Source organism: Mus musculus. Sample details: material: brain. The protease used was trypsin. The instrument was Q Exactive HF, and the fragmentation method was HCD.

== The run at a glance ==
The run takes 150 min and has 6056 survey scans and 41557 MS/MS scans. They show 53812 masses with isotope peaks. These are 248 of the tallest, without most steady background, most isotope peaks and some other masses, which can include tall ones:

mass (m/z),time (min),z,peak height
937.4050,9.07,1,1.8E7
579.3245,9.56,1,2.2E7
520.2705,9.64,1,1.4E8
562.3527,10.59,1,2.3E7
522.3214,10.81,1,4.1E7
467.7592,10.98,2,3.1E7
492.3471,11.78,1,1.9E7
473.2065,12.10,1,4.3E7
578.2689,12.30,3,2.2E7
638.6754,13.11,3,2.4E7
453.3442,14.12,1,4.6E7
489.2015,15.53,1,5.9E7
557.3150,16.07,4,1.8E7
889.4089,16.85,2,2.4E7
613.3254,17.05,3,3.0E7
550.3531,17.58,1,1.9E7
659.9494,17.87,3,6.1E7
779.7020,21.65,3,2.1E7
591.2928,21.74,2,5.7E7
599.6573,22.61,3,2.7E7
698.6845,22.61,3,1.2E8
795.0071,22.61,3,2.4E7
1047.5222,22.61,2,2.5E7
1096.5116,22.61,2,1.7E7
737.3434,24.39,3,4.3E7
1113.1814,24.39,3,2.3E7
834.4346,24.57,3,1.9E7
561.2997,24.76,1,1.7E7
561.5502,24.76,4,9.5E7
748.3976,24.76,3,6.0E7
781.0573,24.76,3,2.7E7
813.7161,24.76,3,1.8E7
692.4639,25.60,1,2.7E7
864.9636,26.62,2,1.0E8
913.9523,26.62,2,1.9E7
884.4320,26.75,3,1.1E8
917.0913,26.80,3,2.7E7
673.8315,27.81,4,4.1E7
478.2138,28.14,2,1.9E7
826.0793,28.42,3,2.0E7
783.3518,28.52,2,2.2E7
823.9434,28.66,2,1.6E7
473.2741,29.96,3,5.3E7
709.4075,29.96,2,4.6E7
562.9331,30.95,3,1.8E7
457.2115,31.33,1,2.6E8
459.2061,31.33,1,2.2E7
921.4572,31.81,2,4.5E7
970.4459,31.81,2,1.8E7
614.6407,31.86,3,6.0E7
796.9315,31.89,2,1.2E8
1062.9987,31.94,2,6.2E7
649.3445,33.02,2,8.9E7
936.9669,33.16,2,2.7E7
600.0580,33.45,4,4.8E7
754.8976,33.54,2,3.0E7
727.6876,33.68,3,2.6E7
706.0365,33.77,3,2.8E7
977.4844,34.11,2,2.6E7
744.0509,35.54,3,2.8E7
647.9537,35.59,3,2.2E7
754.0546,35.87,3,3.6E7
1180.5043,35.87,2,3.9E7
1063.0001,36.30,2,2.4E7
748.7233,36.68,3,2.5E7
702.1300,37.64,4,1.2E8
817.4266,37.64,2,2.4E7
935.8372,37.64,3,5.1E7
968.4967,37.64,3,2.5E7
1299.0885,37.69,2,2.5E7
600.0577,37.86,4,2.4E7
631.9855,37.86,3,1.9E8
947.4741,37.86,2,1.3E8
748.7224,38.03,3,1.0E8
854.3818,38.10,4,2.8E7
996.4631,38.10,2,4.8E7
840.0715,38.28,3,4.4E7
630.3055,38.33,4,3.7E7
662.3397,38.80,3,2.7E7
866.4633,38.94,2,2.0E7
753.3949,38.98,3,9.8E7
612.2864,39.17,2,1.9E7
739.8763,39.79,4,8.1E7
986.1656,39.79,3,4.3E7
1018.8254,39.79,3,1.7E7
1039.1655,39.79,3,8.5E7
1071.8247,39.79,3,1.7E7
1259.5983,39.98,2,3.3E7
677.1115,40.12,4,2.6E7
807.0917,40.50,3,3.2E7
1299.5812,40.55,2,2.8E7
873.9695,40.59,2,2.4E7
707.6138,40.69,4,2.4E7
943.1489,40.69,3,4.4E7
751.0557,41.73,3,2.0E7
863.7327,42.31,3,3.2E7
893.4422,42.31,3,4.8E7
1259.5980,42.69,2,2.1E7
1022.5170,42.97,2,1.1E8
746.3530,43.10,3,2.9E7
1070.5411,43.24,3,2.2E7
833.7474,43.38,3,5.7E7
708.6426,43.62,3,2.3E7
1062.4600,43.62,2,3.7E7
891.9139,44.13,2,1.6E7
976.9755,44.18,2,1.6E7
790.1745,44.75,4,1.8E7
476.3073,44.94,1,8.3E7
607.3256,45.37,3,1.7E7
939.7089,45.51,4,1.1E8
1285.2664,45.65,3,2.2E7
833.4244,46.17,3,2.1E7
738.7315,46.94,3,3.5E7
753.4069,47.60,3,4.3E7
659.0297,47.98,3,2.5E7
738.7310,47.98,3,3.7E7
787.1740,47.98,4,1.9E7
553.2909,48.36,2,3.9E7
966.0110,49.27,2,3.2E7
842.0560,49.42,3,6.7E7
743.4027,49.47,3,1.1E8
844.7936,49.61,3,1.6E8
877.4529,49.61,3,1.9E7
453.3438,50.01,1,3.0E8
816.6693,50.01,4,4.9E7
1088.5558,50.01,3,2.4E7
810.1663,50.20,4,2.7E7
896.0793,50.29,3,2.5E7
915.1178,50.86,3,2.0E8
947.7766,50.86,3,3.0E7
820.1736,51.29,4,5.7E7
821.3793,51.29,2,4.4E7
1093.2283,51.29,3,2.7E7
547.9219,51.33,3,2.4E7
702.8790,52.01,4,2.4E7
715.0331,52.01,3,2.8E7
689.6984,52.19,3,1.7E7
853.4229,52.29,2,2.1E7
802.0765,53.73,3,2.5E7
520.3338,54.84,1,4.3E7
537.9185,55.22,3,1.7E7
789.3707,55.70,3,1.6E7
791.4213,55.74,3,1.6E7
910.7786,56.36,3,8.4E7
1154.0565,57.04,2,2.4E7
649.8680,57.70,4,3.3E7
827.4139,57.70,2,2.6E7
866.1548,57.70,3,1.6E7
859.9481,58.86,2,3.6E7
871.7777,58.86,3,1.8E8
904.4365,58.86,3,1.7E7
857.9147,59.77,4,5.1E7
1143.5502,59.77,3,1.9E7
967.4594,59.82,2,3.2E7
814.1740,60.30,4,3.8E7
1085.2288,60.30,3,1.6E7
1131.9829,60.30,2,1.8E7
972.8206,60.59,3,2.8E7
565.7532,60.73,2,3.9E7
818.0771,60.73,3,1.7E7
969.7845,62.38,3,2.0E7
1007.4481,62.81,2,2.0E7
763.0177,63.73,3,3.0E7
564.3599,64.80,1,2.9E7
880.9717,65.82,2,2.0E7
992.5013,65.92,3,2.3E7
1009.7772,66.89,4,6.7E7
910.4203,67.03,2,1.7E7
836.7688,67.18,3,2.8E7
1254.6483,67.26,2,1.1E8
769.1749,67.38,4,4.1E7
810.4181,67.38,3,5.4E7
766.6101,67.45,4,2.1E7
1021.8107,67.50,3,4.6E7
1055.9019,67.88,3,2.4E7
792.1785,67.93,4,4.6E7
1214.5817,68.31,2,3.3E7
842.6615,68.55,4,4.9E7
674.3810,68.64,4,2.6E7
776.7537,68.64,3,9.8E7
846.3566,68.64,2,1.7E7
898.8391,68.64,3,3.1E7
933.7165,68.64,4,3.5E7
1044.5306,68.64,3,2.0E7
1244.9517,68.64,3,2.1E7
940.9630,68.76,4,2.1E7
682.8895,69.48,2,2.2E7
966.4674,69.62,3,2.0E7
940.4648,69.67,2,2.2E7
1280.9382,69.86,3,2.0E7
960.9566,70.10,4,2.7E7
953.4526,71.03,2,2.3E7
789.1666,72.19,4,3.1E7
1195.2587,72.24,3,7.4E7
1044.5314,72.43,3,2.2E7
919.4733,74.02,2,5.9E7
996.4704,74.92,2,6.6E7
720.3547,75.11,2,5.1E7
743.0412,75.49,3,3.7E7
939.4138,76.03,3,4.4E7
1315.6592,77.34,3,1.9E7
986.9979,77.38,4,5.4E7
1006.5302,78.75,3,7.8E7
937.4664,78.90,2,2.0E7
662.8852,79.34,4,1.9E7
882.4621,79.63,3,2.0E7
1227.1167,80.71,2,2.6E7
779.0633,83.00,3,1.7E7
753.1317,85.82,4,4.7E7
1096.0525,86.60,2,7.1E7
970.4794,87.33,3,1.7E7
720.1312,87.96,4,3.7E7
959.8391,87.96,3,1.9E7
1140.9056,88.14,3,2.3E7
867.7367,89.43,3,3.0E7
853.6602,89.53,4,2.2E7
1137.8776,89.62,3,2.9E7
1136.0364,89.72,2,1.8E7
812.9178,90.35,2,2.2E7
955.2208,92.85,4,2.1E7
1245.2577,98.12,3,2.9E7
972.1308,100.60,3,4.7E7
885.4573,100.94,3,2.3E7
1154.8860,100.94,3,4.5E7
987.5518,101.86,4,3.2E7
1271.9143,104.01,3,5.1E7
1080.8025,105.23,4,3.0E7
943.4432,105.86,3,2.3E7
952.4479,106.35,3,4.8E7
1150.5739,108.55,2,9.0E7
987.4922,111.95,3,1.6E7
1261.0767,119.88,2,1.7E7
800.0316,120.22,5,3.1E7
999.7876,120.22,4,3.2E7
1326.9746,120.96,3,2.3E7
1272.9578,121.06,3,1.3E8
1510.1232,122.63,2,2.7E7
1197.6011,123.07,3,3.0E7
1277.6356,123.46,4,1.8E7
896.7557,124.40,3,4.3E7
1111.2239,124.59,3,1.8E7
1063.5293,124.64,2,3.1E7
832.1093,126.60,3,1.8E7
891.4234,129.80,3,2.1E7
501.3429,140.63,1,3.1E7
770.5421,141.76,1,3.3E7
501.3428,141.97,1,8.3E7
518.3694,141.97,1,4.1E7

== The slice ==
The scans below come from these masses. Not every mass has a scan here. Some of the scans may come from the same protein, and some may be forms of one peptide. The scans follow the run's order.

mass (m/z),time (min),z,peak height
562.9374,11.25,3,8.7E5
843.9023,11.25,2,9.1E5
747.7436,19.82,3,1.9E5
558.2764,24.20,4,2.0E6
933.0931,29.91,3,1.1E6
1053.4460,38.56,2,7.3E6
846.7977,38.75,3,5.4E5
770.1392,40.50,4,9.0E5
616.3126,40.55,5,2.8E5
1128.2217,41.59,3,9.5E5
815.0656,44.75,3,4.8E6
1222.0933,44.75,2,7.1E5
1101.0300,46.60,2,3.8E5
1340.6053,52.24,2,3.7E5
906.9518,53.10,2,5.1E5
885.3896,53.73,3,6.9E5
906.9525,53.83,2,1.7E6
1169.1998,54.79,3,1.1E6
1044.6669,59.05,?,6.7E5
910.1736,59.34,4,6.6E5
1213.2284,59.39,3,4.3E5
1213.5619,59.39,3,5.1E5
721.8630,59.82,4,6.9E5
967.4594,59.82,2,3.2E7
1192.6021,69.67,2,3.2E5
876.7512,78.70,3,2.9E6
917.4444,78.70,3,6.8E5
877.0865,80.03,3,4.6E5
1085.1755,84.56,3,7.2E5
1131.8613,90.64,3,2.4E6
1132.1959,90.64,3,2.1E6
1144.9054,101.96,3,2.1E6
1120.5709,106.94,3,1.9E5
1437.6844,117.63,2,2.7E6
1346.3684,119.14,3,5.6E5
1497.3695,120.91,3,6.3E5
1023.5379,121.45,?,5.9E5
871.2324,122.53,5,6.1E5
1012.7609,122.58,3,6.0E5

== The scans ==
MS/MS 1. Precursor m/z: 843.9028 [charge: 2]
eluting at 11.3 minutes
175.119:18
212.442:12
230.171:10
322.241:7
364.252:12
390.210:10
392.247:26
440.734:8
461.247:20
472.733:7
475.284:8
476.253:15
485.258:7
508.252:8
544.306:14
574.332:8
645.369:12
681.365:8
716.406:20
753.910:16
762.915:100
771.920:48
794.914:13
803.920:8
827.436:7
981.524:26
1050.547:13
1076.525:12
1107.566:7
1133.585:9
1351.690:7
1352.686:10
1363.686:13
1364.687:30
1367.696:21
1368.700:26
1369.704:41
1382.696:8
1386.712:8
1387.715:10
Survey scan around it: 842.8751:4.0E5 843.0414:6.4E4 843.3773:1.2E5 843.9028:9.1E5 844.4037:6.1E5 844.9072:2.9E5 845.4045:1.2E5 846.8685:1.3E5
Peptide: [TMTpro]-SM[Oxidation]S[Phospho]HQAAIASQR, probability 95%
Ions assigned: b1 (392.247), y9 (981.524), y7 (716.406), y4 (461.247), y1 (175.119), y10-H3PO4 (1050.547), p-H3PO4++ (794.914), y6 (645.369), a1 (364.252), y3 (390.210), y5 (574.332), b7-H3PO4++ (508.252), b2-CH4SO (475.284), b6-H3PO4++ (472.733), y8-NH3 (827.436)

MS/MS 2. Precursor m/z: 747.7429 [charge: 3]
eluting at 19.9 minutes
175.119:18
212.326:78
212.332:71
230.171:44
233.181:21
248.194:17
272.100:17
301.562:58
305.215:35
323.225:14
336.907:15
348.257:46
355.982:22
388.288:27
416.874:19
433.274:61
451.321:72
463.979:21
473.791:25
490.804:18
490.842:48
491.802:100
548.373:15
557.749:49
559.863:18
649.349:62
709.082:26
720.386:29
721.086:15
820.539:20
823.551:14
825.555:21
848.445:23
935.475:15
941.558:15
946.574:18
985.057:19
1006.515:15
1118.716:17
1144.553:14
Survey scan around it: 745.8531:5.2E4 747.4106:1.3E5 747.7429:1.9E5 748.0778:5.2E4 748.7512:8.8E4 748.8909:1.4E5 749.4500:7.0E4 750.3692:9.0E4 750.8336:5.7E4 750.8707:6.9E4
Peptide: [TMTpro]-QTDAQSASS[Phospho]PK[TMTpro]K[TMTpro] at M+1, probability 80% / [TMTpro]-QTDAQSAS[Phospho]SPK[TMTpro]K[TMTpro] at M+1, probability 10%
Ions assigned (top candidate): y1 (451.321), b3 (649.349), b1 (433.274), y3++ (490.842), whole tag (305.215), b4 (720.386), b5 (848.445), b7 (1006.515), b6 (935.475)

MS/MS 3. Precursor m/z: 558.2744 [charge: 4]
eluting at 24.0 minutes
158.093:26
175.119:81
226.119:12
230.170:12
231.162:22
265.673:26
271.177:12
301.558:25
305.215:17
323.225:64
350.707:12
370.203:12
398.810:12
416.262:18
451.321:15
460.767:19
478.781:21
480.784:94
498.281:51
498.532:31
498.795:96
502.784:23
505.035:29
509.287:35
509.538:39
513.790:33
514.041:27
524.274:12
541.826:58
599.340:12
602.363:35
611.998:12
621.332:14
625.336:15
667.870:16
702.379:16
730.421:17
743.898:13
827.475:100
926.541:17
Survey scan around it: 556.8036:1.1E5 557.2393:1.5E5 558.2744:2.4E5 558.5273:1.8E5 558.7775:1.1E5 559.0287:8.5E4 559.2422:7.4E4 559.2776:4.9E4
Peptide: [TMTpro]-RS[Phospho]TS[Phospho]HDRVPQSVQIR, probability 65% / [TMTpro]-RS[Phospho]T[Phospho]SHDRVPQSVQIR, probability 25% / [TMTpro]-RST[Phospho]S[Phospho]HDRVPQSVQIR, probability 10%
Ions assigned (top candidate): y7 (827.475), y1 (175.119), y9++ (541.826), y5 (602.363), b2-H3PO4++ (265.673), y1-NH3 (158.093), b1++ (231.162), y3 (416.262), y8 (926.541), whole tag (305.215), y6 (730.421), y12-H3PO4++ (702.379), y11++ (667.870), y2-NH3 (271.177), y10++ (599.340)

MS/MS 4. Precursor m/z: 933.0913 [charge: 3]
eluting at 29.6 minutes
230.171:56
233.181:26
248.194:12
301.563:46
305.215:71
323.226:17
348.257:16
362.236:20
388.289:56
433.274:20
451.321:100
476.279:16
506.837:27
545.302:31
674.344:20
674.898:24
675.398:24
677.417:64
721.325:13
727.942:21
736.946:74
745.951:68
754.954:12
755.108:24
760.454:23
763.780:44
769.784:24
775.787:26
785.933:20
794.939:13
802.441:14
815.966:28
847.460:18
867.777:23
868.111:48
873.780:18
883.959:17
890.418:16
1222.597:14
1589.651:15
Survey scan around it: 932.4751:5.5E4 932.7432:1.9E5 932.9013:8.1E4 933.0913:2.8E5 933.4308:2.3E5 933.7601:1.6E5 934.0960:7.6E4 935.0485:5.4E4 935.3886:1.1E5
Peptide: [TMTpro]-GGGS[Phospho]ESEQS[Phospho]EEEDEK[TMTpro]K[TMTpro], probability 70% / [TMTpro]-GGGSES[Phospho]EQS[Phospho]EEEDEK[TMTpro]K[TMTpro], probability 15%
Ions assigned (top candidate): y1 (451.321), whole tag (305.215), b4-H3PO4 (545.302), y3++ (506.837), b1 (362.236), b5-H3PO4 (674.344), b7-H3PO4 (890.418), b3 (476.279)

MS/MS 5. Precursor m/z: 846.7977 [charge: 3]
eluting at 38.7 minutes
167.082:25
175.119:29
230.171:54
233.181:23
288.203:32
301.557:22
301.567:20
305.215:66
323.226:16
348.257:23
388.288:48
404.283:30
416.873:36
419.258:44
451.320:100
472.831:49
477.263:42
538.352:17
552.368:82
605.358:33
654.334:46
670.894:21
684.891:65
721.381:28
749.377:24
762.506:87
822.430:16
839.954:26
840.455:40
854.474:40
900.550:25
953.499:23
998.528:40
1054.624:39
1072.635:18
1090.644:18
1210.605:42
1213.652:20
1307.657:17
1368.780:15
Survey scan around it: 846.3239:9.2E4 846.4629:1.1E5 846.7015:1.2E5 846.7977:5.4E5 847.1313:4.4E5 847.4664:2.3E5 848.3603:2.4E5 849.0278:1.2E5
Peptide: [TMTpro]-NSSQTGGK[TMTpro]PGSS[Phospho]PITK[TMTpro], probability 75% / [TMTpro]-NSSQTGGK[TMTpro]PGS[Phospho]SPITK[TMTpro], probability 15%
Ions assigned (top candidate): y1 (451.320), y4 (762.506), y2 (552.368), whole tag (305.215), b8++ (684.891), b1 (419.258), b12-H3PO4++ iso1 (840.455), y6-H2O (998.528), b4 (721.381), b12-H3PO4++ (839.954), y8-H3PO4 (1072.635), b5 (822.430), b8 (1368.780)

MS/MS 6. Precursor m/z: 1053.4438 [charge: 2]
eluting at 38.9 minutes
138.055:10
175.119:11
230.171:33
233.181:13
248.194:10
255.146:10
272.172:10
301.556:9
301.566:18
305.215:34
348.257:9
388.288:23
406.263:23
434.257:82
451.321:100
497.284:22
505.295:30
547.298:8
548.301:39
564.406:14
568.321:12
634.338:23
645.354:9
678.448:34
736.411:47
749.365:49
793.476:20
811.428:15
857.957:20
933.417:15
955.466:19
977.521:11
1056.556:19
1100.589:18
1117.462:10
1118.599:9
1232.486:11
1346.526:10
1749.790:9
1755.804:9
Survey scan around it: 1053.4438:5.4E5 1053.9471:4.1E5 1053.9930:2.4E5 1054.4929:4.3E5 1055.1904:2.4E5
Peptide: [TMTpro]-EAEDS[Phospho]DS[Phospho]DDNIK[TMTpro], probability 99%
Ions assigned: y1 (451.321), b1 (434.257), b4 (749.365), y3 (678.448), whole tag (305.215), b2 (505.295), b3 (634.338), a1 (406.263), y4 (793.476), b6-H3PO4 (933.417), y2 (564.406), y6-H3PO4 (977.521)

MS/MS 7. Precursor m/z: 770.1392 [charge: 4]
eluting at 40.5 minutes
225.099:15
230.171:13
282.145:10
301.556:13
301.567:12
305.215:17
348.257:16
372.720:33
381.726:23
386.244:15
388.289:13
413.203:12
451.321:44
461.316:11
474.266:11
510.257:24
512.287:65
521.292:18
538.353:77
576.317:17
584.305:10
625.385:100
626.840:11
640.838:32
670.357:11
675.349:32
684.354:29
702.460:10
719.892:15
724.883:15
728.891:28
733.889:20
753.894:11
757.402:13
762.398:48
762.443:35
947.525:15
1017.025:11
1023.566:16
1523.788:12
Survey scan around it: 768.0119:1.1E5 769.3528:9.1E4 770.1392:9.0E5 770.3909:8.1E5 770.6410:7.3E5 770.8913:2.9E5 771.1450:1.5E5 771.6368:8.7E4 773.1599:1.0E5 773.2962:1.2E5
Peptide: [TMTpro]-RQLS[Phospho]HDQESVGPPSLDGQHSSK[TMTpro], probability 99%
Ions assigned: y3 (625.385), y2 (538.353), b6-H3PO4++ (512.287), b11-H3PO4++ (762.398), y1 (451.321), y4 (762.443), y4-H2O++ (372.720), b8-H3PO4++ (640.838), b9-H3PO4++ (684.354), y11++ (728.891), int PPSLD (510.257), y4++ (381.726), b10-H3PO4++ (733.889), b7-H3PO4++ (576.317), whole tag (305.215), b6-H3PO4 (1023.566), y6 (947.525), b4-H3PO4++ (386.244), int HS (225.099), y11-H2O++ (719.892), y12++ (757.402), b11-H3PO4 (1523.788), int PSLD (413.203), y6++ (474.266), b16-H3PO4++ (1017.025), b1 (461.316), b3 (702.460), int PPS (282.145)

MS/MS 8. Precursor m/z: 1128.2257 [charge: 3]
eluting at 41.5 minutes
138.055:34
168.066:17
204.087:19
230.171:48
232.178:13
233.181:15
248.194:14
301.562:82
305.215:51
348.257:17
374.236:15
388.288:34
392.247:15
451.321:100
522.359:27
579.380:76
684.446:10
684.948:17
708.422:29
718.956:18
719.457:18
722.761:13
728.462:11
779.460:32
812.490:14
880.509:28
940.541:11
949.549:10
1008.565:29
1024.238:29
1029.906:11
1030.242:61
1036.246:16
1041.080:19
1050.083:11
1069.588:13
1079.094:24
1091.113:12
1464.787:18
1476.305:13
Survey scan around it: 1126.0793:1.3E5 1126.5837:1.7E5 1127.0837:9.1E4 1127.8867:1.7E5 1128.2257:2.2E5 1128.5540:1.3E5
Peptide: not identified

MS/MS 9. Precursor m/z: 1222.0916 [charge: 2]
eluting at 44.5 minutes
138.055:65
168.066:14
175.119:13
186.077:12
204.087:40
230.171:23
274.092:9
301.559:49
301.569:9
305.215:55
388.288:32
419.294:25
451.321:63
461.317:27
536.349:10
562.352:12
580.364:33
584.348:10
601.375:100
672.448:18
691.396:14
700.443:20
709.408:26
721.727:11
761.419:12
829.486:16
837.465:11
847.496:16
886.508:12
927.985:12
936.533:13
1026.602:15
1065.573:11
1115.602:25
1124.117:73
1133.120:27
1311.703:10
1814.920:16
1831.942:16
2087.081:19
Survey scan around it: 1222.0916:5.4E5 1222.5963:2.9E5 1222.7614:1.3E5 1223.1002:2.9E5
Peptide: [TMTpro]-RGT[Phospho]VEGS[Phospho]VQEVQEEK[TMTpro], probability 99%
Ions assigned: b3-H3PO4 (601.375), y1 (451.321), whole tag (305.215), y2 (580.364), b1 (461.317), y3 (709.408), b4-H3PO4 (700.443), b5-H3PO4 (829.486), y3-H2O (691.396), y5 (936.533), b6-H3PO4 (886.508), y2-H2O (562.352), y6 (1065.573), y4 (837.465)

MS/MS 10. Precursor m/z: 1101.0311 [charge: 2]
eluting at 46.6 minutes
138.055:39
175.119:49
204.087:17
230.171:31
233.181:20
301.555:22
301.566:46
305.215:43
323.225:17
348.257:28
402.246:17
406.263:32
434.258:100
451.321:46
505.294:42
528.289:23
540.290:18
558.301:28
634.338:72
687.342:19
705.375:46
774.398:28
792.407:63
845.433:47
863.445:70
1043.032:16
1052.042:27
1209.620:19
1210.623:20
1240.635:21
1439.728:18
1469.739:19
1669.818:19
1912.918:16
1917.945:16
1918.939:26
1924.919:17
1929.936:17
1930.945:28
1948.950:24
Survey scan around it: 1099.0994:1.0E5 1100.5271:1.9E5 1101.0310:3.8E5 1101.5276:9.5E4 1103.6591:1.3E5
Peptide: [TMTpro]-EAEASAPVVQEESS[Phospho]INR at M+1, probability 75% / [TMTpro]-EAEASAPVVQEES[Phospho]SINR at M+1, probability 20%
Ions assigned (top candidate): b1 (434.258), b3 (634.338), b6 (863.445), b5 (792.407), y1 (175.119), b6-H2O (845.433), b4 (705.375), whole tag (305.215), b2 (505.294), a1 (406.263), b5-H2O (774.398), y5-H3PO4 (558.301), y6-H3PO4 (687.342), y3 (402.246)

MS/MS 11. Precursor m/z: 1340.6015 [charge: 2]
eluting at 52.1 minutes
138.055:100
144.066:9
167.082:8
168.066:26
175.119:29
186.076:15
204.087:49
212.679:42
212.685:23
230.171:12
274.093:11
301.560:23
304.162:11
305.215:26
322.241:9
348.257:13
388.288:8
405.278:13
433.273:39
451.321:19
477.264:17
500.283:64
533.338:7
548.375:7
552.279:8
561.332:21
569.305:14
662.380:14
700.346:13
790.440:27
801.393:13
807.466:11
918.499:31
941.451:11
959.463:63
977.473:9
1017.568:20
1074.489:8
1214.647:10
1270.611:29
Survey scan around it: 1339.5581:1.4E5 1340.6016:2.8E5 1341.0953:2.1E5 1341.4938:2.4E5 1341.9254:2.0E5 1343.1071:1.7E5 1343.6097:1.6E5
Peptide: [TMTpro]-QQTQQVQS[Phospho]PVDSATMS[Phospho]PVER, probability 99%
Ions assigned: y4 (500.283), y9-H3PO4 (959.463), b1 (433.273), b5 (918.499), y12-H3PO4 (1270.611), y1 (175.119), b4 (790.440), whole tag (305.215), b2 (561.332), b6 (1017.568), b3 (662.380), y5-H3PO4 (569.305), y7-H3PO4 (801.393), y6-H3PO4 (700.346), a1 (405.278), y2 (304.162), b8-H3PO4 (1214.647), y10-H3PO4 (1074.489), a2 (533.338)

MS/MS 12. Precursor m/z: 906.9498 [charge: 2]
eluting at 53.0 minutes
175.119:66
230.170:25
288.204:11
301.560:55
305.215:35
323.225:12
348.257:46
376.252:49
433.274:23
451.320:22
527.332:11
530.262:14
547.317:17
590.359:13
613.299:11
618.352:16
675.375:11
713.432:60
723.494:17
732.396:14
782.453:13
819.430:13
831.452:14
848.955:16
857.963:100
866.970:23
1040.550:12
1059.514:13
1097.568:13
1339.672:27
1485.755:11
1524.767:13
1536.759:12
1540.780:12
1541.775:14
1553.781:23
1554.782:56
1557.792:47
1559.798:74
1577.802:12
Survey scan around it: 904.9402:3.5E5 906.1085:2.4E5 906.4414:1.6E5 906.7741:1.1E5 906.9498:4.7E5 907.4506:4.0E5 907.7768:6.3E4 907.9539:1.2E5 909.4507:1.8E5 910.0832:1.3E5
Peptide: [TMTpro]-AGGGAGGSGGS[Phospho]GPSAILR, probability 95%
Ions assigned: p-H3PO4++ (857.963), y1 (175.119), y7 (713.432), b1 (376.252), a1 (348.257), whole tag (305.215), y17-H3PO4 (1339.672), b2 (433.274), b4 (547.317), b5 (618.352), b7 (732.396), a5 (590.359), b12-H3PO4 (1059.514), y13-H3PO4 (1097.568), b8 (819.430), y8-H3PO4 (782.453), y12-H3PO4 (1040.550), b6 (675.375), y2 (288.204)

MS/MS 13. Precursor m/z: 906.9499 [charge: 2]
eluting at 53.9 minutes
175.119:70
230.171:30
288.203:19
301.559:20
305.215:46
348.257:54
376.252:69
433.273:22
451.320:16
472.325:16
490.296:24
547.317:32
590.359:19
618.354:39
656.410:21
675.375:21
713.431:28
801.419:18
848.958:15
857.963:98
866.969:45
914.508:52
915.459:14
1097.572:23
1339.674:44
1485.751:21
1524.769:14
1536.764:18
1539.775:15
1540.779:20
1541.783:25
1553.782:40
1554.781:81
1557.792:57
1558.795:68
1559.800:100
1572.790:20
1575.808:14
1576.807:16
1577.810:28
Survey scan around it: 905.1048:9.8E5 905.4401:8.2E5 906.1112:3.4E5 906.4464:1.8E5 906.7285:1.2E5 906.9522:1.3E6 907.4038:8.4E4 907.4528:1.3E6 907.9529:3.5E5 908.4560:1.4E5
Same precursor as scan 12. A modification may sit on another residue here, which would move the fragments between the two sites. Recurring here: scan 12's b1, b2, b4, b5, b6, y1, y2 and y7.
Peptide: [TMTpro]-AGGGAGGS[Phospho]GGSGPSAILR, probability 98%
Ions assigned: p-H3PO4++ (857.963), y1 (175.119), b1 (376.252), a1 (348.257), y10 (914.508), whole tag (305.215), y17-H3PO4 (1339.674), b5 (618.354), b4 (547.317), y7 (713.431), b3 (490.296), y13-H3PO4 (1097.572), b2 (433.273), b6 (675.375), y6 (656.410), a5 (590.359), y2 (288.203), b8-H3PO4 (801.419), y4 (472.325), b10-H3PO4 (915.459)

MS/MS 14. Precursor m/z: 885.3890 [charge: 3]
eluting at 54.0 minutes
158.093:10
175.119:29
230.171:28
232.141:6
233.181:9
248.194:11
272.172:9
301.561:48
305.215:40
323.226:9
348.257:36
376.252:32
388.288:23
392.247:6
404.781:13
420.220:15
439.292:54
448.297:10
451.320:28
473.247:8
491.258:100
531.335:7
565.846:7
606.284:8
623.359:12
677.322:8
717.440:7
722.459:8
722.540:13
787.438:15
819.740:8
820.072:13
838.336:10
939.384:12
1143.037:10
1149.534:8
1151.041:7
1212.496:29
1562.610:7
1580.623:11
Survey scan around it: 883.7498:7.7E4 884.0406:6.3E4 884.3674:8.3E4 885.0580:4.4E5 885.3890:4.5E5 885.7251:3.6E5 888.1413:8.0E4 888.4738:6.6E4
Peptide: [+304.2071]-AK[+304.2071]S[+79.9663]PSS[+79.9663]DSWTC[+58.0055]ADASTGR at M+1, probability 75% / [+304.2071]-AK[+304.2071]S[+79.9663]PS[+79.9663]SDSWTC[+58.0055]ADASTGR at M+1, probability 10%
Ions assigned (top candidate): y5 (491.258), b3-H3PO4++ (439.292), whole tag (305.215), a1 (348.257), b1 (376.252), y11 (1212.496), y1 (175.119), y4 (420.220), b2++ (404.781), y9 (939.384), y15-H3PO4 (1580.623), y8 (838.336), y1-NH3 (158.093), y5-H2O (473.247), y6 (606.284), y7 (677.322), b5-H3PO4++ (531.335), y2 (232.141)

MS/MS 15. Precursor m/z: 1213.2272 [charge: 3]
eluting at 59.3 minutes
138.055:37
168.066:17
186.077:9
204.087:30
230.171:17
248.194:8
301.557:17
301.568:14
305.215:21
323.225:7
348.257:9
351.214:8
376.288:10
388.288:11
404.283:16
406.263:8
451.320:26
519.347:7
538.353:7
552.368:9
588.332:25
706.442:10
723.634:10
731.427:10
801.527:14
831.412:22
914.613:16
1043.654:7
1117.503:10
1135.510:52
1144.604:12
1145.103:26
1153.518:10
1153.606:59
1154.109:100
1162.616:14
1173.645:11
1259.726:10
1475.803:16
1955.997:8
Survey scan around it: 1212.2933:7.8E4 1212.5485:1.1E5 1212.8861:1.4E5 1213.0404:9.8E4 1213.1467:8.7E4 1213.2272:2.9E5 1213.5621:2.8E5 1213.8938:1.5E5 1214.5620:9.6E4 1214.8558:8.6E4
Peptide: [TMTpro]-VS[Phospho]DSESEDPPRPQAS[Phospho]DSESEELPK[TMTpro]PR at M+1, probability 70% / [TMTpro]-VSDS[Phospho]ESEDPPRPQAS[Phospho]DSESEELPK[TMTpro]PR at M+1, probability 15%
Ions assigned (top candidate): y18-H3PO4++ iso1 (1154.109), y18-H3PO4++ (1153.606), b8-H3PO4 (1135.510), b3-H3PO4 (588.332), whole tag (305.215), y5 (914.613), b1 (404.283), y10 (1475.803), y4 (801.527), a1 (376.288), y8 (1259.726), y15-H3PO4 (1955.997), int PPR (351.214), y6 (1043.654)

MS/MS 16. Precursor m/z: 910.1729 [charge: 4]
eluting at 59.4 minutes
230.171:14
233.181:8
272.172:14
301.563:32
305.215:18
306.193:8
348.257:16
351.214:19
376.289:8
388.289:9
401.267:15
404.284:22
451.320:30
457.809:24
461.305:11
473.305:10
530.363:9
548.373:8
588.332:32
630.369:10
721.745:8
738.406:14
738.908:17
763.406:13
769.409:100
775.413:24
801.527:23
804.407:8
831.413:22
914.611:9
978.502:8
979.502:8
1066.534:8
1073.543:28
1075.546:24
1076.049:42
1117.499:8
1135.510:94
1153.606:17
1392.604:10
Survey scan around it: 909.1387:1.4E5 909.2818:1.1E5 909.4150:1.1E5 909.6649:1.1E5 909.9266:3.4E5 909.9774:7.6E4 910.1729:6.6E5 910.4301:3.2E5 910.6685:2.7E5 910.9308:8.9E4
Peptide: [TMTpro]-VS[Phospho]DSESEDPPRPQAS[Phospho]DSESEELPK[TMTpro]PR at M+1, probability 75% / [TMTpro]-VS[Phospho]DSESEDPPRPQASDS[Phospho]ESEELPK[TMTpro]PR at M+1, probability 5% / [TMTpro]-VSDS[Phospho]ESEDPPRPQAS[Phospho]DSESEELPK[TMTpro]PR at M+1, probability 5%
Ions assigned (top candidate): b8-H3PO4 (1135.510), b3-H3PO4 (588.332), y5++ (457.809), y4 (801.527), b1 (404.284), int PPR (351.214), whole tag (305.215), y10++ iso1 (738.908), y18-H3PO4++ (1153.606), y4++ (401.267), y10++ (738.406), y2 (272.172), y8++ (630.369), b2-H3PO4 (473.305), y5 (914.611), a1 (376.289), b5-H3PO4 (804.407), y15-H3PO4++ (978.502)

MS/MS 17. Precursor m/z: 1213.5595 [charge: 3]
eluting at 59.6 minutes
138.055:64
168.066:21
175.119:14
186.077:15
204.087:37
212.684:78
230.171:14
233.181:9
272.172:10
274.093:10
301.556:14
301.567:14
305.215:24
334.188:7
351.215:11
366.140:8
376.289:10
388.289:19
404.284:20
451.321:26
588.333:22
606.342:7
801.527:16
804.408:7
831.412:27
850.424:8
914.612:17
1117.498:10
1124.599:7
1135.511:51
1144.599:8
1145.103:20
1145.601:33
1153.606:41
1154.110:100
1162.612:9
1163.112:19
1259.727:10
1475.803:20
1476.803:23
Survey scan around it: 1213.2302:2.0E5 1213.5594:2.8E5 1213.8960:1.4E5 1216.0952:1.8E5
Peptide: [TMTpro]-VSDS[Phospho]ESEDPPRPQAS[Phospho]DSESEELPK[TMTpro]PR at M+2, probability 55% / [TMTpro]-VSDSES[Phospho]EDPPRPQAS[Phospho]DSESEELPK[TMTpro]PR at M+2, probability 25%
Ions assigned (top candidate): y18-H3PO4++ iso1 (1154.110), b8-H3PO4 (1135.511), y18-H3PO4++ (1153.606), whole tag (305.215), y10 iso1 (1476.803), b3-H2O (588.333), y10 (1475.803), b1 (404.284), y5 (914.612), y4 (801.527), y1 (175.119), int PPR (351.215), y2 (272.172), y8 (1259.727), a1 (376.289), b5-H3PO4 (804.408), b3 (606.342)

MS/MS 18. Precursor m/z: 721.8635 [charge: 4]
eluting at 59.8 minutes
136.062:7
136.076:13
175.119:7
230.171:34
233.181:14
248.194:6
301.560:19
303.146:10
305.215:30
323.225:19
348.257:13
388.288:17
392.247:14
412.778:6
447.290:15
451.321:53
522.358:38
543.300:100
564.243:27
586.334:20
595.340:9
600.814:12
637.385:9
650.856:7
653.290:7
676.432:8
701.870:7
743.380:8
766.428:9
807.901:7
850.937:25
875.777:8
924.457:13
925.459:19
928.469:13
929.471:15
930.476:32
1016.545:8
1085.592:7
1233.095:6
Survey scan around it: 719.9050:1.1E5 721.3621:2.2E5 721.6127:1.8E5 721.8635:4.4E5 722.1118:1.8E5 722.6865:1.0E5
Peptide: [TMTpro]-SK[TMTpro]S[Phospho]YDEGLDDYREDAK[TMTpro] at M+1, probability 98%
Ions assigned: y6++ (543.300), y1 (451.321), y2 (522.358), whole tag (305.215), int DYRE (564.243), b10-H3PO4++ (850.937), b5-H3PO4++ (586.334), b3-H3PO4++ (447.290), b1 (392.247), immonium Y (136.076), y7++ (600.814), y4 (766.428), y3 (637.385), y10++ (743.380), y11++ (807.901), y6 (1085.592), b6-H3PO4++ (650.856), b2++ (412.778)

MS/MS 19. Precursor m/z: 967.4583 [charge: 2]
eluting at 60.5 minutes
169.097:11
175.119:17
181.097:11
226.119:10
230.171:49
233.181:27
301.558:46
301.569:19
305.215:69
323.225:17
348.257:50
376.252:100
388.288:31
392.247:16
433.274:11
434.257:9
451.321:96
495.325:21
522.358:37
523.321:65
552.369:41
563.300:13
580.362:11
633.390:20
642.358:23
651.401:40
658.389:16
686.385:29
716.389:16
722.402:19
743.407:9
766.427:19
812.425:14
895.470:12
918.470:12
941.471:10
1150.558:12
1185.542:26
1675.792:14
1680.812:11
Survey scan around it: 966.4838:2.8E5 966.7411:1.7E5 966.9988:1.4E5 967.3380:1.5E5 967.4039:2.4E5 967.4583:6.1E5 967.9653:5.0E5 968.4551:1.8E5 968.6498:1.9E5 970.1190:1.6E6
Peptide: [TMTpro]-AFYGS[Phospho]EEDEAK[TMTpro], probability 99%
Ions assigned: b1 (376.252), y1 (451.321), whole tag (305.215), b2 (523.321), a1 (348.257), y3 (651.401), y2 (522.358), b3 (686.385), b8-H3PO4 (1185.542), a2 (495.325), y3-H2O (633.390), y4 (766.427), a3 (658.389), b5-H3PO4 (812.425), p-H3PO4++ (918.470), y5 (895.470), y8-H3PO4 (1150.558), b6-H3PO4 (941.471), b4 (743.407)

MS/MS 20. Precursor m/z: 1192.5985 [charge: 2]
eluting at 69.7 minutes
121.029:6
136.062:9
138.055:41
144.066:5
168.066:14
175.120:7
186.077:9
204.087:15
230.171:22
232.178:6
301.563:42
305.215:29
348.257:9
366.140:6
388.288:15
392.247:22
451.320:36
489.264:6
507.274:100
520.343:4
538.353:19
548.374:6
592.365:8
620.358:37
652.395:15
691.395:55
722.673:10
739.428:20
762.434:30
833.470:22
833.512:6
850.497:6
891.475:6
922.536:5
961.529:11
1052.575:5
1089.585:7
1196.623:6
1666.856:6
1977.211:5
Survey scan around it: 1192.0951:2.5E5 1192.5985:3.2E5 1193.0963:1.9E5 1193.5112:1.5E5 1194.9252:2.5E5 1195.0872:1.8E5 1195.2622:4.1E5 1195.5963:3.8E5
Peptide: [TMTpro]-SDIAAAQQSGMS[Phospho]LSNSK[TMTpro] at M+1, probability 80% / [TMTpro]-SDIAAAQQS[Phospho]GMSLSNSK[TMTpro] at M+1, probability 15%
Ions assigned (top candidate): b2 (507.274), b4 (691.395), b3 (620.358), y1 (451.320), b5 (762.434), whole tag (305.215), b1 (392.247), b6 (833.470), y4 (739.428), y2 (538.353), y3 (652.395), b7 (961.529), a3 (592.365), b8 (1089.585), y9-H3PO4 (1196.623), b2-H2O (489.264), y7-H3PO4 (1052.575), y2-H2O (520.343)

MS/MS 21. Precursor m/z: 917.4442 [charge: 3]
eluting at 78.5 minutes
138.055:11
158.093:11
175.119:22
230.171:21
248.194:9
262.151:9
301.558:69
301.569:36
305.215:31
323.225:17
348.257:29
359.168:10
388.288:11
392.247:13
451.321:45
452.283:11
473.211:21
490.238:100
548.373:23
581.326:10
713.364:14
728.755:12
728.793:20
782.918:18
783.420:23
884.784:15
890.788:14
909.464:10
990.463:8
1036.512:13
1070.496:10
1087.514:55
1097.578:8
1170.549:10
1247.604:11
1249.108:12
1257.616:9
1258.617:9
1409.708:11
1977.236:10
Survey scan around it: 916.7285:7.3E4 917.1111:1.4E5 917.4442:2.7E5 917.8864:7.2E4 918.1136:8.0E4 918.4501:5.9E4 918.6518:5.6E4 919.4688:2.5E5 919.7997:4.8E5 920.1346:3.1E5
Peptide: [TMTpro]-FEGTTSLGEVRT[Phospho]PGQLSDNNSR at M+1, probability 90%
Ions assigned: y4 (490.238), y10 (1087.514), whole tag (305.215), b12-H3PO4++ iso1 (783.420), y1 (175.119), y4-NH3 (473.211), b12-H3PO4++ (782.918), y13-H3PO4++ (713.364), y1-NH3 (158.093), b1 (452.283), b2 (581.326), y3-NH3 (359.168), y10-NH3 (1070.496), y11-H3PO4 (1170.549), b6-H2O (909.464), y2 (262.151), y9 (990.463), b8 (1097.578)

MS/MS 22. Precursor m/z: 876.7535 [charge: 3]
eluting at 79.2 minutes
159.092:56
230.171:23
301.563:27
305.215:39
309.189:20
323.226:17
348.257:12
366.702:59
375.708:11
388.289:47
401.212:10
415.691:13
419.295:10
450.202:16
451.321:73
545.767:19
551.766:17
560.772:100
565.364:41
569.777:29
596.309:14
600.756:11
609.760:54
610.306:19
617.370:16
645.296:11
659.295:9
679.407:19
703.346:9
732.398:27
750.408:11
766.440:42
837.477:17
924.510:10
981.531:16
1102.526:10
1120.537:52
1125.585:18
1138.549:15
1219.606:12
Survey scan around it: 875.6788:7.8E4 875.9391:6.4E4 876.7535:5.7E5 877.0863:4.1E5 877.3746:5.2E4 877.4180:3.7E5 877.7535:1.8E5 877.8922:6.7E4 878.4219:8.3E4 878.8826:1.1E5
Peptide: [TMTpro]-RSS[Phospho]DSWDVWGSGSASNNK[TMTpro], probability 65% / [TMTpro]-RS[Phospho]SDSWDVWGSGSASNNK[TMTpro], probability 35%
Ions assigned (top candidate): b7-H3PO4++ (560.772), y1 (451.321), b4-H3PO4++ (366.702), immonium W (159.092), b7++ (609.760), b7-H3PO4 (1120.537), y4 (766.440), y2 (565.364), whole tag (305.215), b4-H3PO4 (732.398), b3-H3PO4++ (309.189), y3 (679.407), b8-H3PO4++ (610.306), y9 (1125.585), y5 (837.477), y7 (981.531), b5-H2O++ (450.202), b3-H3PO4 (617.370), b4++ (415.691), b8-H3PO4 (1219.606), b7-H2O++ (600.756), y6 (924.510), b9-H3PO4++ (703.346), b8++ (659.295)

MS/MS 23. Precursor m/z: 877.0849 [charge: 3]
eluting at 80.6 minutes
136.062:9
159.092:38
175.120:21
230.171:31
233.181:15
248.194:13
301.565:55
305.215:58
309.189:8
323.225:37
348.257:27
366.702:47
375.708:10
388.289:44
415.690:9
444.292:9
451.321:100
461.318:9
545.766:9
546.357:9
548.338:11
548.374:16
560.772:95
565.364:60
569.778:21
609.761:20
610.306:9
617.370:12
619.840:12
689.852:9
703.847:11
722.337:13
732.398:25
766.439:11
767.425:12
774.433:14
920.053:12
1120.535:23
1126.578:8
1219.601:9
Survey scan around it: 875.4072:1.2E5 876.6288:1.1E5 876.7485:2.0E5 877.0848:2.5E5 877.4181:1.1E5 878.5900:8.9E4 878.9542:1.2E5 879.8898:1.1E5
Peptide: [TMTpro]-RSS[Phospho]DSWDVWGSGSASNNK[TMTpro] at M+1, probability 60% / [TMTpro]-RS[Phospho]SDSWDVWGSGSASNNK[TMTpro] at M+1, probability 35%
Ions assigned (top candidate): y1 (451.321), b7-H3PO4++ (560.772), y2 (565.364), whole tag (305.215), b4-H3PO4++ (366.702), immonium W (159.092), b4-H3PO4 (732.398), b7-H3PO4 (1120.535), b7++ (609.761), b3-H3PO4 (617.370), y4 (766.439), b8-H3PO4++ (610.306), b4++ (415.690), b1 (461.318), b8-H3PO4 (1219.601), b3-H3PO4++ (309.189)

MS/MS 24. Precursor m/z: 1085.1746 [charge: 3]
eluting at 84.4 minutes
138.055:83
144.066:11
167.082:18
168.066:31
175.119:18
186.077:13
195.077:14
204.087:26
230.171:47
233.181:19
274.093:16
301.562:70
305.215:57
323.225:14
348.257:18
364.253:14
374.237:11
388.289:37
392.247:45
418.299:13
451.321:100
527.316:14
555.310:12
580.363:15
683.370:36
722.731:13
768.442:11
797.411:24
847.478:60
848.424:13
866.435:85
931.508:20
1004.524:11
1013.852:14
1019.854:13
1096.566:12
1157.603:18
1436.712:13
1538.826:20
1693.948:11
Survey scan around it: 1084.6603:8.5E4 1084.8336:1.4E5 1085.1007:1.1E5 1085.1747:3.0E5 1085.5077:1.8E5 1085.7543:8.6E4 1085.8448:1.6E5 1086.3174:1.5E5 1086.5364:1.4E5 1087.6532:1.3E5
Peptide: [TMTpro]-SYQNS[Phospho]PSS[Phospho]EDGIRPLPEYSTEK[TMTpro] at M+1, probability 50% / [TMTpro]-SYQNS[Phospho]PS[Phospho]SEDGIRPLPEYSTEK[TMTpro] at M+1, probability 45%
Ions assigned (top candidate): y1 (451.321), b5-H3PO4 (866.435), y12++ (847.478), whole tag (305.215), b1 (392.247), b3 (683.370), b4 (797.411), y5 (931.508), y7 (1157.603), y2 (580.363), a2 (527.316), a1 (364.253), b2 (555.310), y4 (768.442), y12 (1693.948)

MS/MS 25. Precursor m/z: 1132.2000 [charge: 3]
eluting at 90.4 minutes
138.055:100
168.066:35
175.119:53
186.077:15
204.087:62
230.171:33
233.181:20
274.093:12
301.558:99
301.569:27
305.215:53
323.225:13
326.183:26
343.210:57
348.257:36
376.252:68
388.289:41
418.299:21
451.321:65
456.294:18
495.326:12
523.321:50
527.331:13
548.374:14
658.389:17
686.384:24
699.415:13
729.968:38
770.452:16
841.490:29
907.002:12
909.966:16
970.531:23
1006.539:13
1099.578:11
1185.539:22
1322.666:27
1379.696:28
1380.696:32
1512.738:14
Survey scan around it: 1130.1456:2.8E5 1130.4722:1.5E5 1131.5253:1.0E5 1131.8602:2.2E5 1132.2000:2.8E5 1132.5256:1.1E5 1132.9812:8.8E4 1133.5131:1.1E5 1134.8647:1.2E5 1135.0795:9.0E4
Peptide: [TMTpro]-AFYGS[Phospho]EEDEAK[TMTpro]GPGS[Phospho]EEAATAALPAR at M+2, probability 99%
Ions assigned: b1 (376.252), y3 (343.210), y1 (175.119), whole tag (305.215), b2 (523.321), a1 (348.257), y15-H3PO4 iso1 (1380.696), y9 (841.490), y15-H3PO4 (1379.696), y14-H3PO4 (1322.666), y3-NH3 (326.183), b3 (686.384), y10 (970.531), b8-H3PO4 (1185.539), y4 (456.294), a3 (658.389), y8 (770.452), y5 (527.331), y18-H3PO4++ (1006.539), y7 (699.415), a2 (495.326), y11 (1099.578)

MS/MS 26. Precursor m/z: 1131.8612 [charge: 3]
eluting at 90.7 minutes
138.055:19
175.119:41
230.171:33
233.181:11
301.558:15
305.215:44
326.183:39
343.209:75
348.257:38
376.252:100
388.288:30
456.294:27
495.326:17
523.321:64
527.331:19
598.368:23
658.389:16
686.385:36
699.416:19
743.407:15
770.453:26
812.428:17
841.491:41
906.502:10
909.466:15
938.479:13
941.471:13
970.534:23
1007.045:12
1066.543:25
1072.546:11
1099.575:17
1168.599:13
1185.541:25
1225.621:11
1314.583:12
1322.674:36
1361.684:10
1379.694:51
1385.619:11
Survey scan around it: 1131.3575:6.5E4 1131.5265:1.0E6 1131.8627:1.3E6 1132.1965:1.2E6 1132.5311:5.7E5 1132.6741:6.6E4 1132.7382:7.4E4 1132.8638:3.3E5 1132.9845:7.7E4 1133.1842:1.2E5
Peptide: [TMTpro]-AFYGS[Phospho]EEDEAK[TMTpro]GPGS[Phospho]EEAATAALPAR at M+1, probability 99%
Ions assigned: b1 (376.252), y3 (343.209), b2 (523.321), y15-H3PO4 (1379.694), whole tag (305.215), y1 (175.119), y9 (841.491), y3-NH3 (326.183), a1 (348.257), y14-H3PO4 (1322.674), b3 (686.385), y4 (456.294), y8 (770.453), b8-H3PO4 (1185.541), y6 (598.368), y10 (970.534), y5 (527.331), y7 (699.416), a2 (495.326), b5-H3PO4 (812.428), y11 (1099.575), a3 (658.389), b11-H3PO4++ (909.466), b4 (743.407), y12-H3PO4 (1168.599), b6-H3PO4 (941.471), b9-H3PO4 (1314.583), y13-H3PO4 (1225.621), b10-H3PO4 (1385.619), y16-H3PO4++ (906.502)

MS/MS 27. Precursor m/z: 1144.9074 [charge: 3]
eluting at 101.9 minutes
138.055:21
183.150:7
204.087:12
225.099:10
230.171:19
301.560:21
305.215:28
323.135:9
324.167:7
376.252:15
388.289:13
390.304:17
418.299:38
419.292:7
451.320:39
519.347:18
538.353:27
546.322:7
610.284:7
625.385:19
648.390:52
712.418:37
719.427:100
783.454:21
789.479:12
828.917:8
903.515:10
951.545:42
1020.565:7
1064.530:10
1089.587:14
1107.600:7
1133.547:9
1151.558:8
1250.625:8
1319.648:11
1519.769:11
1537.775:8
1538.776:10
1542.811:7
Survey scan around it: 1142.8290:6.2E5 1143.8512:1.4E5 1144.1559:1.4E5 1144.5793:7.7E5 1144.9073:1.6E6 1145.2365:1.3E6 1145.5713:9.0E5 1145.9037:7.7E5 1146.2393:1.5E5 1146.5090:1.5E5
Peptide: [+304.2071]-LTEAPSC[+58.0055]SVSISHVGPIADSS[+79.9663]PAASSSK[+304.2071] at M+1, probability 80%
Ions assigned: b4 (719.427), b3 (648.390), y7 (951.545), y1 (451.320), b1 (418.299), y4 (712.418), whole tag (305.215), y2 (538.353), y5 (783.454), y3 (625.385), b2 (519.347), a1 (390.304), b10-H2O (1319.648), b12-H2O (1519.769), int SH (225.099), b12 iso1 (1538.776), b6 (903.515), b7 (1064.530), b8-H2O (1133.547), b8 (1151.558), b9 (1250.625), b12 (1537.775), b13-H2O++ (828.917), y8-H3PO4 (1020.565), y9-H3PO4 (1107.600), int SHV (324.167)

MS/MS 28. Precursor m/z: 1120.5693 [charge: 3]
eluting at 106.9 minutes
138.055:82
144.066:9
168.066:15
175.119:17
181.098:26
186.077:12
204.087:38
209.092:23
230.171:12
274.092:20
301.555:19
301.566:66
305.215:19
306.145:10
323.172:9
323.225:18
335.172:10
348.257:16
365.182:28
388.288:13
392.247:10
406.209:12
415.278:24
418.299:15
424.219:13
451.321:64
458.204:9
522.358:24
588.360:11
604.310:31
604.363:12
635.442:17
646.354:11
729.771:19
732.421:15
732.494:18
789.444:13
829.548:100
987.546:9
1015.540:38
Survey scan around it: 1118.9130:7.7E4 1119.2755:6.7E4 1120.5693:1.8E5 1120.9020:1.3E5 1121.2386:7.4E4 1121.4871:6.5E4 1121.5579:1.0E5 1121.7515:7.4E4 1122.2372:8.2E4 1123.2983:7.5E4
Peptide: [TMTpro]-LGEQGPEPGPT[Phospho]PPQTPTPPST[Phospho]PPLAK[TMTpro], probability 20% / [TMTpro]-LGEQGPEPGPTPPQTPT[Phospho]PPST[Phospho]PPLAK[TMTpro], probability 20% / [TMTpro]-LGEQGPEPGPTPPQT[Phospho]PTPPST[Phospho]PPLAK[TMTpro], probability 20% / [TMTpro]-LGEQGPEPGPT[Phospho]PPQTPTPPS[Phospho]TPPLAK[TMTpro], probability 10%
Ions assigned (top candidate): y5 (829.548), y1 (451.321), b7 (1015.540), y2 (522.358), y5++ (415.278), whole tag (305.215), y4 (732.494), y3 (635.442), b4 (732.421), b1 (418.299), b5 (789.444), int PPQT (424.219), b3 (604.363), y9++ (646.354), int PPQ (323.172), a7 (987.546)

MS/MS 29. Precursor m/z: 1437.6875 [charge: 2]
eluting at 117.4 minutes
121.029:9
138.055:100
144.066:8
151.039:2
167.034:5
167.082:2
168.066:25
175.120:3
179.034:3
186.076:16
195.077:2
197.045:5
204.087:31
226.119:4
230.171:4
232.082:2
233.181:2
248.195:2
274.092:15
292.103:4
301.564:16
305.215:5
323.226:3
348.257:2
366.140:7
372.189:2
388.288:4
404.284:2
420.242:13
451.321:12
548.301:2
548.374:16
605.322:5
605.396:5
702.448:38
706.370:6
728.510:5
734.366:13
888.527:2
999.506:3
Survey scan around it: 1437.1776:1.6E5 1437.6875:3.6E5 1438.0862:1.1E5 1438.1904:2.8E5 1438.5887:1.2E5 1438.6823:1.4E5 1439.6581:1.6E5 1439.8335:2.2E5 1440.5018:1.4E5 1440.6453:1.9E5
Peptide: [TMTpro]-DQGEPVS[Phospho]PSEDEPFSWPGPK[TMTpro] at M+1, probability 65% / [TMTpro]-DQGEPVSPSEDEPFS[Phospho]WPGPK[TMTpro] at M+1, probability 25% / [TMTpro]-DQGEPVSPS[Phospho]EDEPFSWPGPK[TMTpro] at M+1, probability 10%
Ions assigned (top candidate): y4 (702.448), y2 (548.374), b4 (734.366), b1 (420.242), y1 (451.321), a4 (706.370), y3 (605.396), whole tag (305.215), b3 (605.322), b7-H3PO4 (999.506), b2 (548.301), y5 (888.527)

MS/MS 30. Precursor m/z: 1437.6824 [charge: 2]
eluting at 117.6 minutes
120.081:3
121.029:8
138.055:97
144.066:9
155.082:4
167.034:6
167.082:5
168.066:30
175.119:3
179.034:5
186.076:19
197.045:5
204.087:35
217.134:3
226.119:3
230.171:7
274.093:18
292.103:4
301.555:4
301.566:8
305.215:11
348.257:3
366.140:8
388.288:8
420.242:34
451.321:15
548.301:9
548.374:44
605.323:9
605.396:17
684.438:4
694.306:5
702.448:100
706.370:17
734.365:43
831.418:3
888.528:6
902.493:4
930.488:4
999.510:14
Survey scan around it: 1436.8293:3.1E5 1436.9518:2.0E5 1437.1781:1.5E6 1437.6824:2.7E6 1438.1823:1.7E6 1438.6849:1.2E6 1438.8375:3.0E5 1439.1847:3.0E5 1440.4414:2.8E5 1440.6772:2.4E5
Peptide: [TMTpro]-DQGEPVS[Phospho]PSEDEPFSWPGPK[TMTpro] at M+1, probability 80% / [TMTpro]-DQGEPVSPSEDEPFS[Phospho]WPGPK[TMTpro] at M+1, probability 15%
Ions assigned (top candidate): y4 (702.448), y2 (548.374), b4 (734.365), b1 (420.242), y3 (605.396), a4 (706.370), y1 (451.321), b7-H3PO4 (999.510), whole tag (305.215), b2 (548.301), b3 (605.323), y5 (888.528), int PG (155.082), b6 (930.488), a6 (902.493), y4-H2O (684.438), immonium F (120.081), b5 (831.418)

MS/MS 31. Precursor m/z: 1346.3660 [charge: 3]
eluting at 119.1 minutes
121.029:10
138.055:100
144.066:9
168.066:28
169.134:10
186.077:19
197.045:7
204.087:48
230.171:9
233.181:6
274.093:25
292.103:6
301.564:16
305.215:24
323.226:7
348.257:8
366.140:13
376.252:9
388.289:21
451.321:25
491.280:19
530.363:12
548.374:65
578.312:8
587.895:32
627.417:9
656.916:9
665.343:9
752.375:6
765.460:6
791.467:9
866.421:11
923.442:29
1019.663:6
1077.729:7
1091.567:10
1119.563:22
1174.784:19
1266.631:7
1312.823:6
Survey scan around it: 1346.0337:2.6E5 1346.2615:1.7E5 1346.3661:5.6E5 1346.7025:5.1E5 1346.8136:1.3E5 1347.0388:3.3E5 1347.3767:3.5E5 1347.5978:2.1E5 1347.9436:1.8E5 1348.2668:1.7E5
Peptide: [TMTpro]-ADSSSGGGPVFSSTGILEQGLSPGDSS[Phospho]PPK[TMTpro]PK[TMTpro] at M+1, probability 55% / [TMTpro]-ADSSSGGGPVFSSTGILEQGLS[Phospho]PGDSSPPK[TMTpro]PK[TMTpro] at M+1, probability 10% / [TMTpro]-ADSSSGGGPVFSSTGILEQGLSPGDS[Phospho]SPPK[TMTpro]PK[TMTpro] at M+1, probability 10% / [TMTpro]-ADSSSGGGPVFSS[Phospho]TGILEQGLSPGDSSPPK[TMTpro]PK[TMTpro] at M+1, probability 5%
Ions assigned (top candidate): y2 (548.374), y5++ (587.895), b8 (923.442), y1 (451.321), whole tag (305.215), b10 (1119.563), y5 (1174.784), b2 (491.280), y2-H2O (530.363), b7 (866.421), a10 (1091.567), int PPK[TMTpro] (627.417), b4 (665.343), b1 (376.252), a1 (348.257), b3 (578.312), y4 (1077.729), b11 (1266.631), b5 (752.375)

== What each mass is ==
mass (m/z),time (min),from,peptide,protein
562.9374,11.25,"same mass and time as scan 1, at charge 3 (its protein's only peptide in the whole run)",[TMTpro]-SM[Oxidation]S[Phospho]HQAAIASQR,Vps26b (rests on one peptide)
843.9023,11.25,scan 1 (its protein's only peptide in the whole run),[TMTpro]-SM[Oxidation]S[Phospho]HQAAIASQR,Vps26b (rests on one peptide)
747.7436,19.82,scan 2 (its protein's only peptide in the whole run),[TMTpro]-QTDAQSASS[Phospho]PK[TMTpro]K[TMTpro] at M+1 (site uncertain),Grip1 (rests on one peptide)
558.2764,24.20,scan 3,[TMTpro]-RS[Phospho]TS[Phospho]HDRVPQSVQIR (site uncertain),Arhgap21
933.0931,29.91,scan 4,[TMTpro]-GGGS[Phospho]ESEQS[Phospho]EEEDEK[TMTpro]K[TMTpro] (site uncertain),Ap3b2
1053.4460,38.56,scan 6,[TMTpro]-EAEDS[Phospho]DS[Phospho]DDNIK[TMTpro],Iws1
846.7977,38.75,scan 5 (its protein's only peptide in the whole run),[TMTpro]-NSSQTGGK[TMTpro]PGSS[Phospho]PITK[TMTpro] (site uncertain),Med1 (rests on one peptide)
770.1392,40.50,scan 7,[TMTpro]-RQLS[Phospho]HDQESVGPPSLDGQHSSK[TMTpro],Arhgap21
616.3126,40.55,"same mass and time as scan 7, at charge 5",[TMTpro]-RQLS[Phospho]HDQESVGPPSLDGQHSSK[TMTpro],Arhgap21
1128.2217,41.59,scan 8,not assigned,-
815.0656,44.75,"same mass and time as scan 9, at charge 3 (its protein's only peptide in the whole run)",[TMTpro]-RGT[Phospho]VEGS[Phospho]VQEVQEEK[TMTpro],Phf24 (rests on one peptide)
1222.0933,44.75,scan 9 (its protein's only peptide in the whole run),[TMTpro]-RGT[Phospho]VEGS[Phospho]VQEVQEEK[TMTpro],Phf24 (rests on one peptide)
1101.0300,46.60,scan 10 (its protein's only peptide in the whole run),[TMTpro]-EAEASAPVVQEESS[Phospho]INR at M+1 (site uncertain),Phf24 (rests on one peptide)
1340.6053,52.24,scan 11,[TMTpro]-QQTQQVQS[Phospho]PVDSATMS[Phospho]PVER,Rasal2
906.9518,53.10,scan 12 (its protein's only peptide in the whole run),[TMTpro]-AGGGAGGSGGS[Phospho]GPSAILR,Cacng8 (rests on one peptide)
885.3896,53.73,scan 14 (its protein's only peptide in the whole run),[+304.2071]-AK[+304.2071]S[+79.9663]PSS[+79.9663]DSWTC[+58.0055]ADASTGR at M+1 (site uncertain),Arfgap1 (rests on one peptide)
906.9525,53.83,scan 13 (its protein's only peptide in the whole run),[TMTpro]-AGGGAGGS[Phospho]GGSGPSAILR,Cacng8 (rests on one peptide)
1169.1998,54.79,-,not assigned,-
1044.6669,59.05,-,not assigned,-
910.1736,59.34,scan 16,[TMTpro]-VS[Phospho]DSESEDPPRPQAS[Phospho]DSESEELPK[TMTpro]PR at M+1 (site uncertain),Iws1
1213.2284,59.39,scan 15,[TMTpro]-VS[Phospho]DSESEDPPRPQAS[Phospho]DSESEELPK[TMTpro]PR at M+1 (site uncertain),Iws1
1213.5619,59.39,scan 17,[TMTpro]-VSDS[Phospho]ESEDPPRPQAS[Phospho]DSESEELPK[TMTpro]PR at M+2 (uncertain),"Iws1, if the peptide is right"
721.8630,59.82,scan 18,[TMTpro]-SK[TMTpro]S[Phospho]YDEGLDDYREDAK[TMTpro] at M+1,Arhgap21
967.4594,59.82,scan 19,[TMTpro]-AFYGS[Phospho]EEDEAK[TMTpro],Ap3b2
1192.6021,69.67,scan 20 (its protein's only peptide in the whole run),[TMTpro]-SDIAAAQQSGMS[Phospho]LSNSK[TMTpro] at M+1 (site uncertain),Septin8 (rests on one peptide)
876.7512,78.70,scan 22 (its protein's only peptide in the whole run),[TMTpro]-RSS[Phospho]DSWDVWGSGSASNNK[TMTpro] (site uncertain),Arfgap1 (rests on one peptide)
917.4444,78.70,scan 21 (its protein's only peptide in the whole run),[TMTpro]-FEGTTSLGEVRT[Phospho]PGQLSDNNSR at M+1,Vps26b (rests on one peptide)
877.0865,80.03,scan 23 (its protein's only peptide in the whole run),[TMTpro]-RSS[Phospho]DSWDVWGSGSASNNK[TMTpro] at M+1 (site uncertain),Arfgap1 (rests on one peptide)
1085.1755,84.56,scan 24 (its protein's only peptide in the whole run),[TMTpro]-SYQNS[Phospho]PSS[Phospho]EDGIRPLPEYSTEK[TMTpro] at M+1 (site uncertain),Med1 (rests on one peptide)
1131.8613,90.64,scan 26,[TMTpro]-AFYGS[Phospho]EEDEAK[TMTpro]GPGS[Phospho]EEAATAALPAR at M+1,Ap3b2
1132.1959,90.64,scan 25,[TMTpro]-AFYGS[Phospho]EEDEAK[TMTpro]GPGS[Phospho]EEAATAALPAR at M+2,Ap3b2
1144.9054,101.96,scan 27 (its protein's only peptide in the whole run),[+304.2071]-LTEAPSC[+58.0055]SVSISHVGPIADSS[+79.9663]PAASSSK[+304.2071] at M+1 (uncertain),"Phf24, if the peptide is right (rests on one peptide)"
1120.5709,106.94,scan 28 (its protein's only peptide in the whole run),[TMTpro]-LGEQGPEPGPT[Phospho]PPQTPTPPST[Phospho]PPLAK[TMTpro] (only a guess),"Arhgap17, if the peptide is right (rests on one peptide)"
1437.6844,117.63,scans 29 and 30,[TMTpro]-DQGEPVS[Phospho]PSEDEPFSWPGPK[TMTpro] at M+1 (site uncertain),Arhgap21
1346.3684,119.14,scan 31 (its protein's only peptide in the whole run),[TMTpro]-ADSSSGGGPVFSSTGILEQGLSPGDSS[Phospho]PPK[TMTpro]PK[TMTpro] at M+1 (uncertain),"Arhgap17, if the peptide is right (rests on one peptide)"
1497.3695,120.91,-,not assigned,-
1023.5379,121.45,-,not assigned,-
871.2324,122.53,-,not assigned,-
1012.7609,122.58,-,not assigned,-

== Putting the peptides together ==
- Scans 1 and 21: 2 peptides of Vacuolar protein sorting-associated protein 26B (Vps26b, Q8C0E2). These scans cover residues 302-335 of its 336 residues.
- Scans 3, 7, 18, 29 and 30: 4 peptides of Rho GTPase-activating protein 21 (Arhgap21, Q6DFV3). These scans cover residues 36-55, 435-449, 848-869 and 873-888 of its 1945 residues.
- Scans 4, 19, 25 and 26: 3 peptides of AP-3 complex subunit beta-2 (Ap3b2, Q9JME5). These scans cover residues 268-293 and 728-743 of its 1082 residues.
- Scans 5 and 24: 2 peptides of Mediator of RNA polymerase II transcription subunit 1 (Med1, Q925J9). These scans cover residues 1147-1162 and 1477-1498 of its 1575 residues.
- Scans 6, 15 and 16: 2 peptides of Protein IWS1 homolog (Iws1, Q8C1D8). These scans cover residues 195-220 and 454-465 of its 766 residues. Scan 17 may belong here too.
- Scans 9 and 10: 2 peptides of PHD finger protein 24 (Phf24, Q80TL4). These scans cover residues 45-76 of its 400 residues. Scan 27 may belong here too.
- Scans 14, 22 and 23: 2 peptides of ADP-ribosylation factor GTPase-activating protein 1 (Arfgap1, Q9EPJ9). These scans cover residues 340-375 of its 414 residues.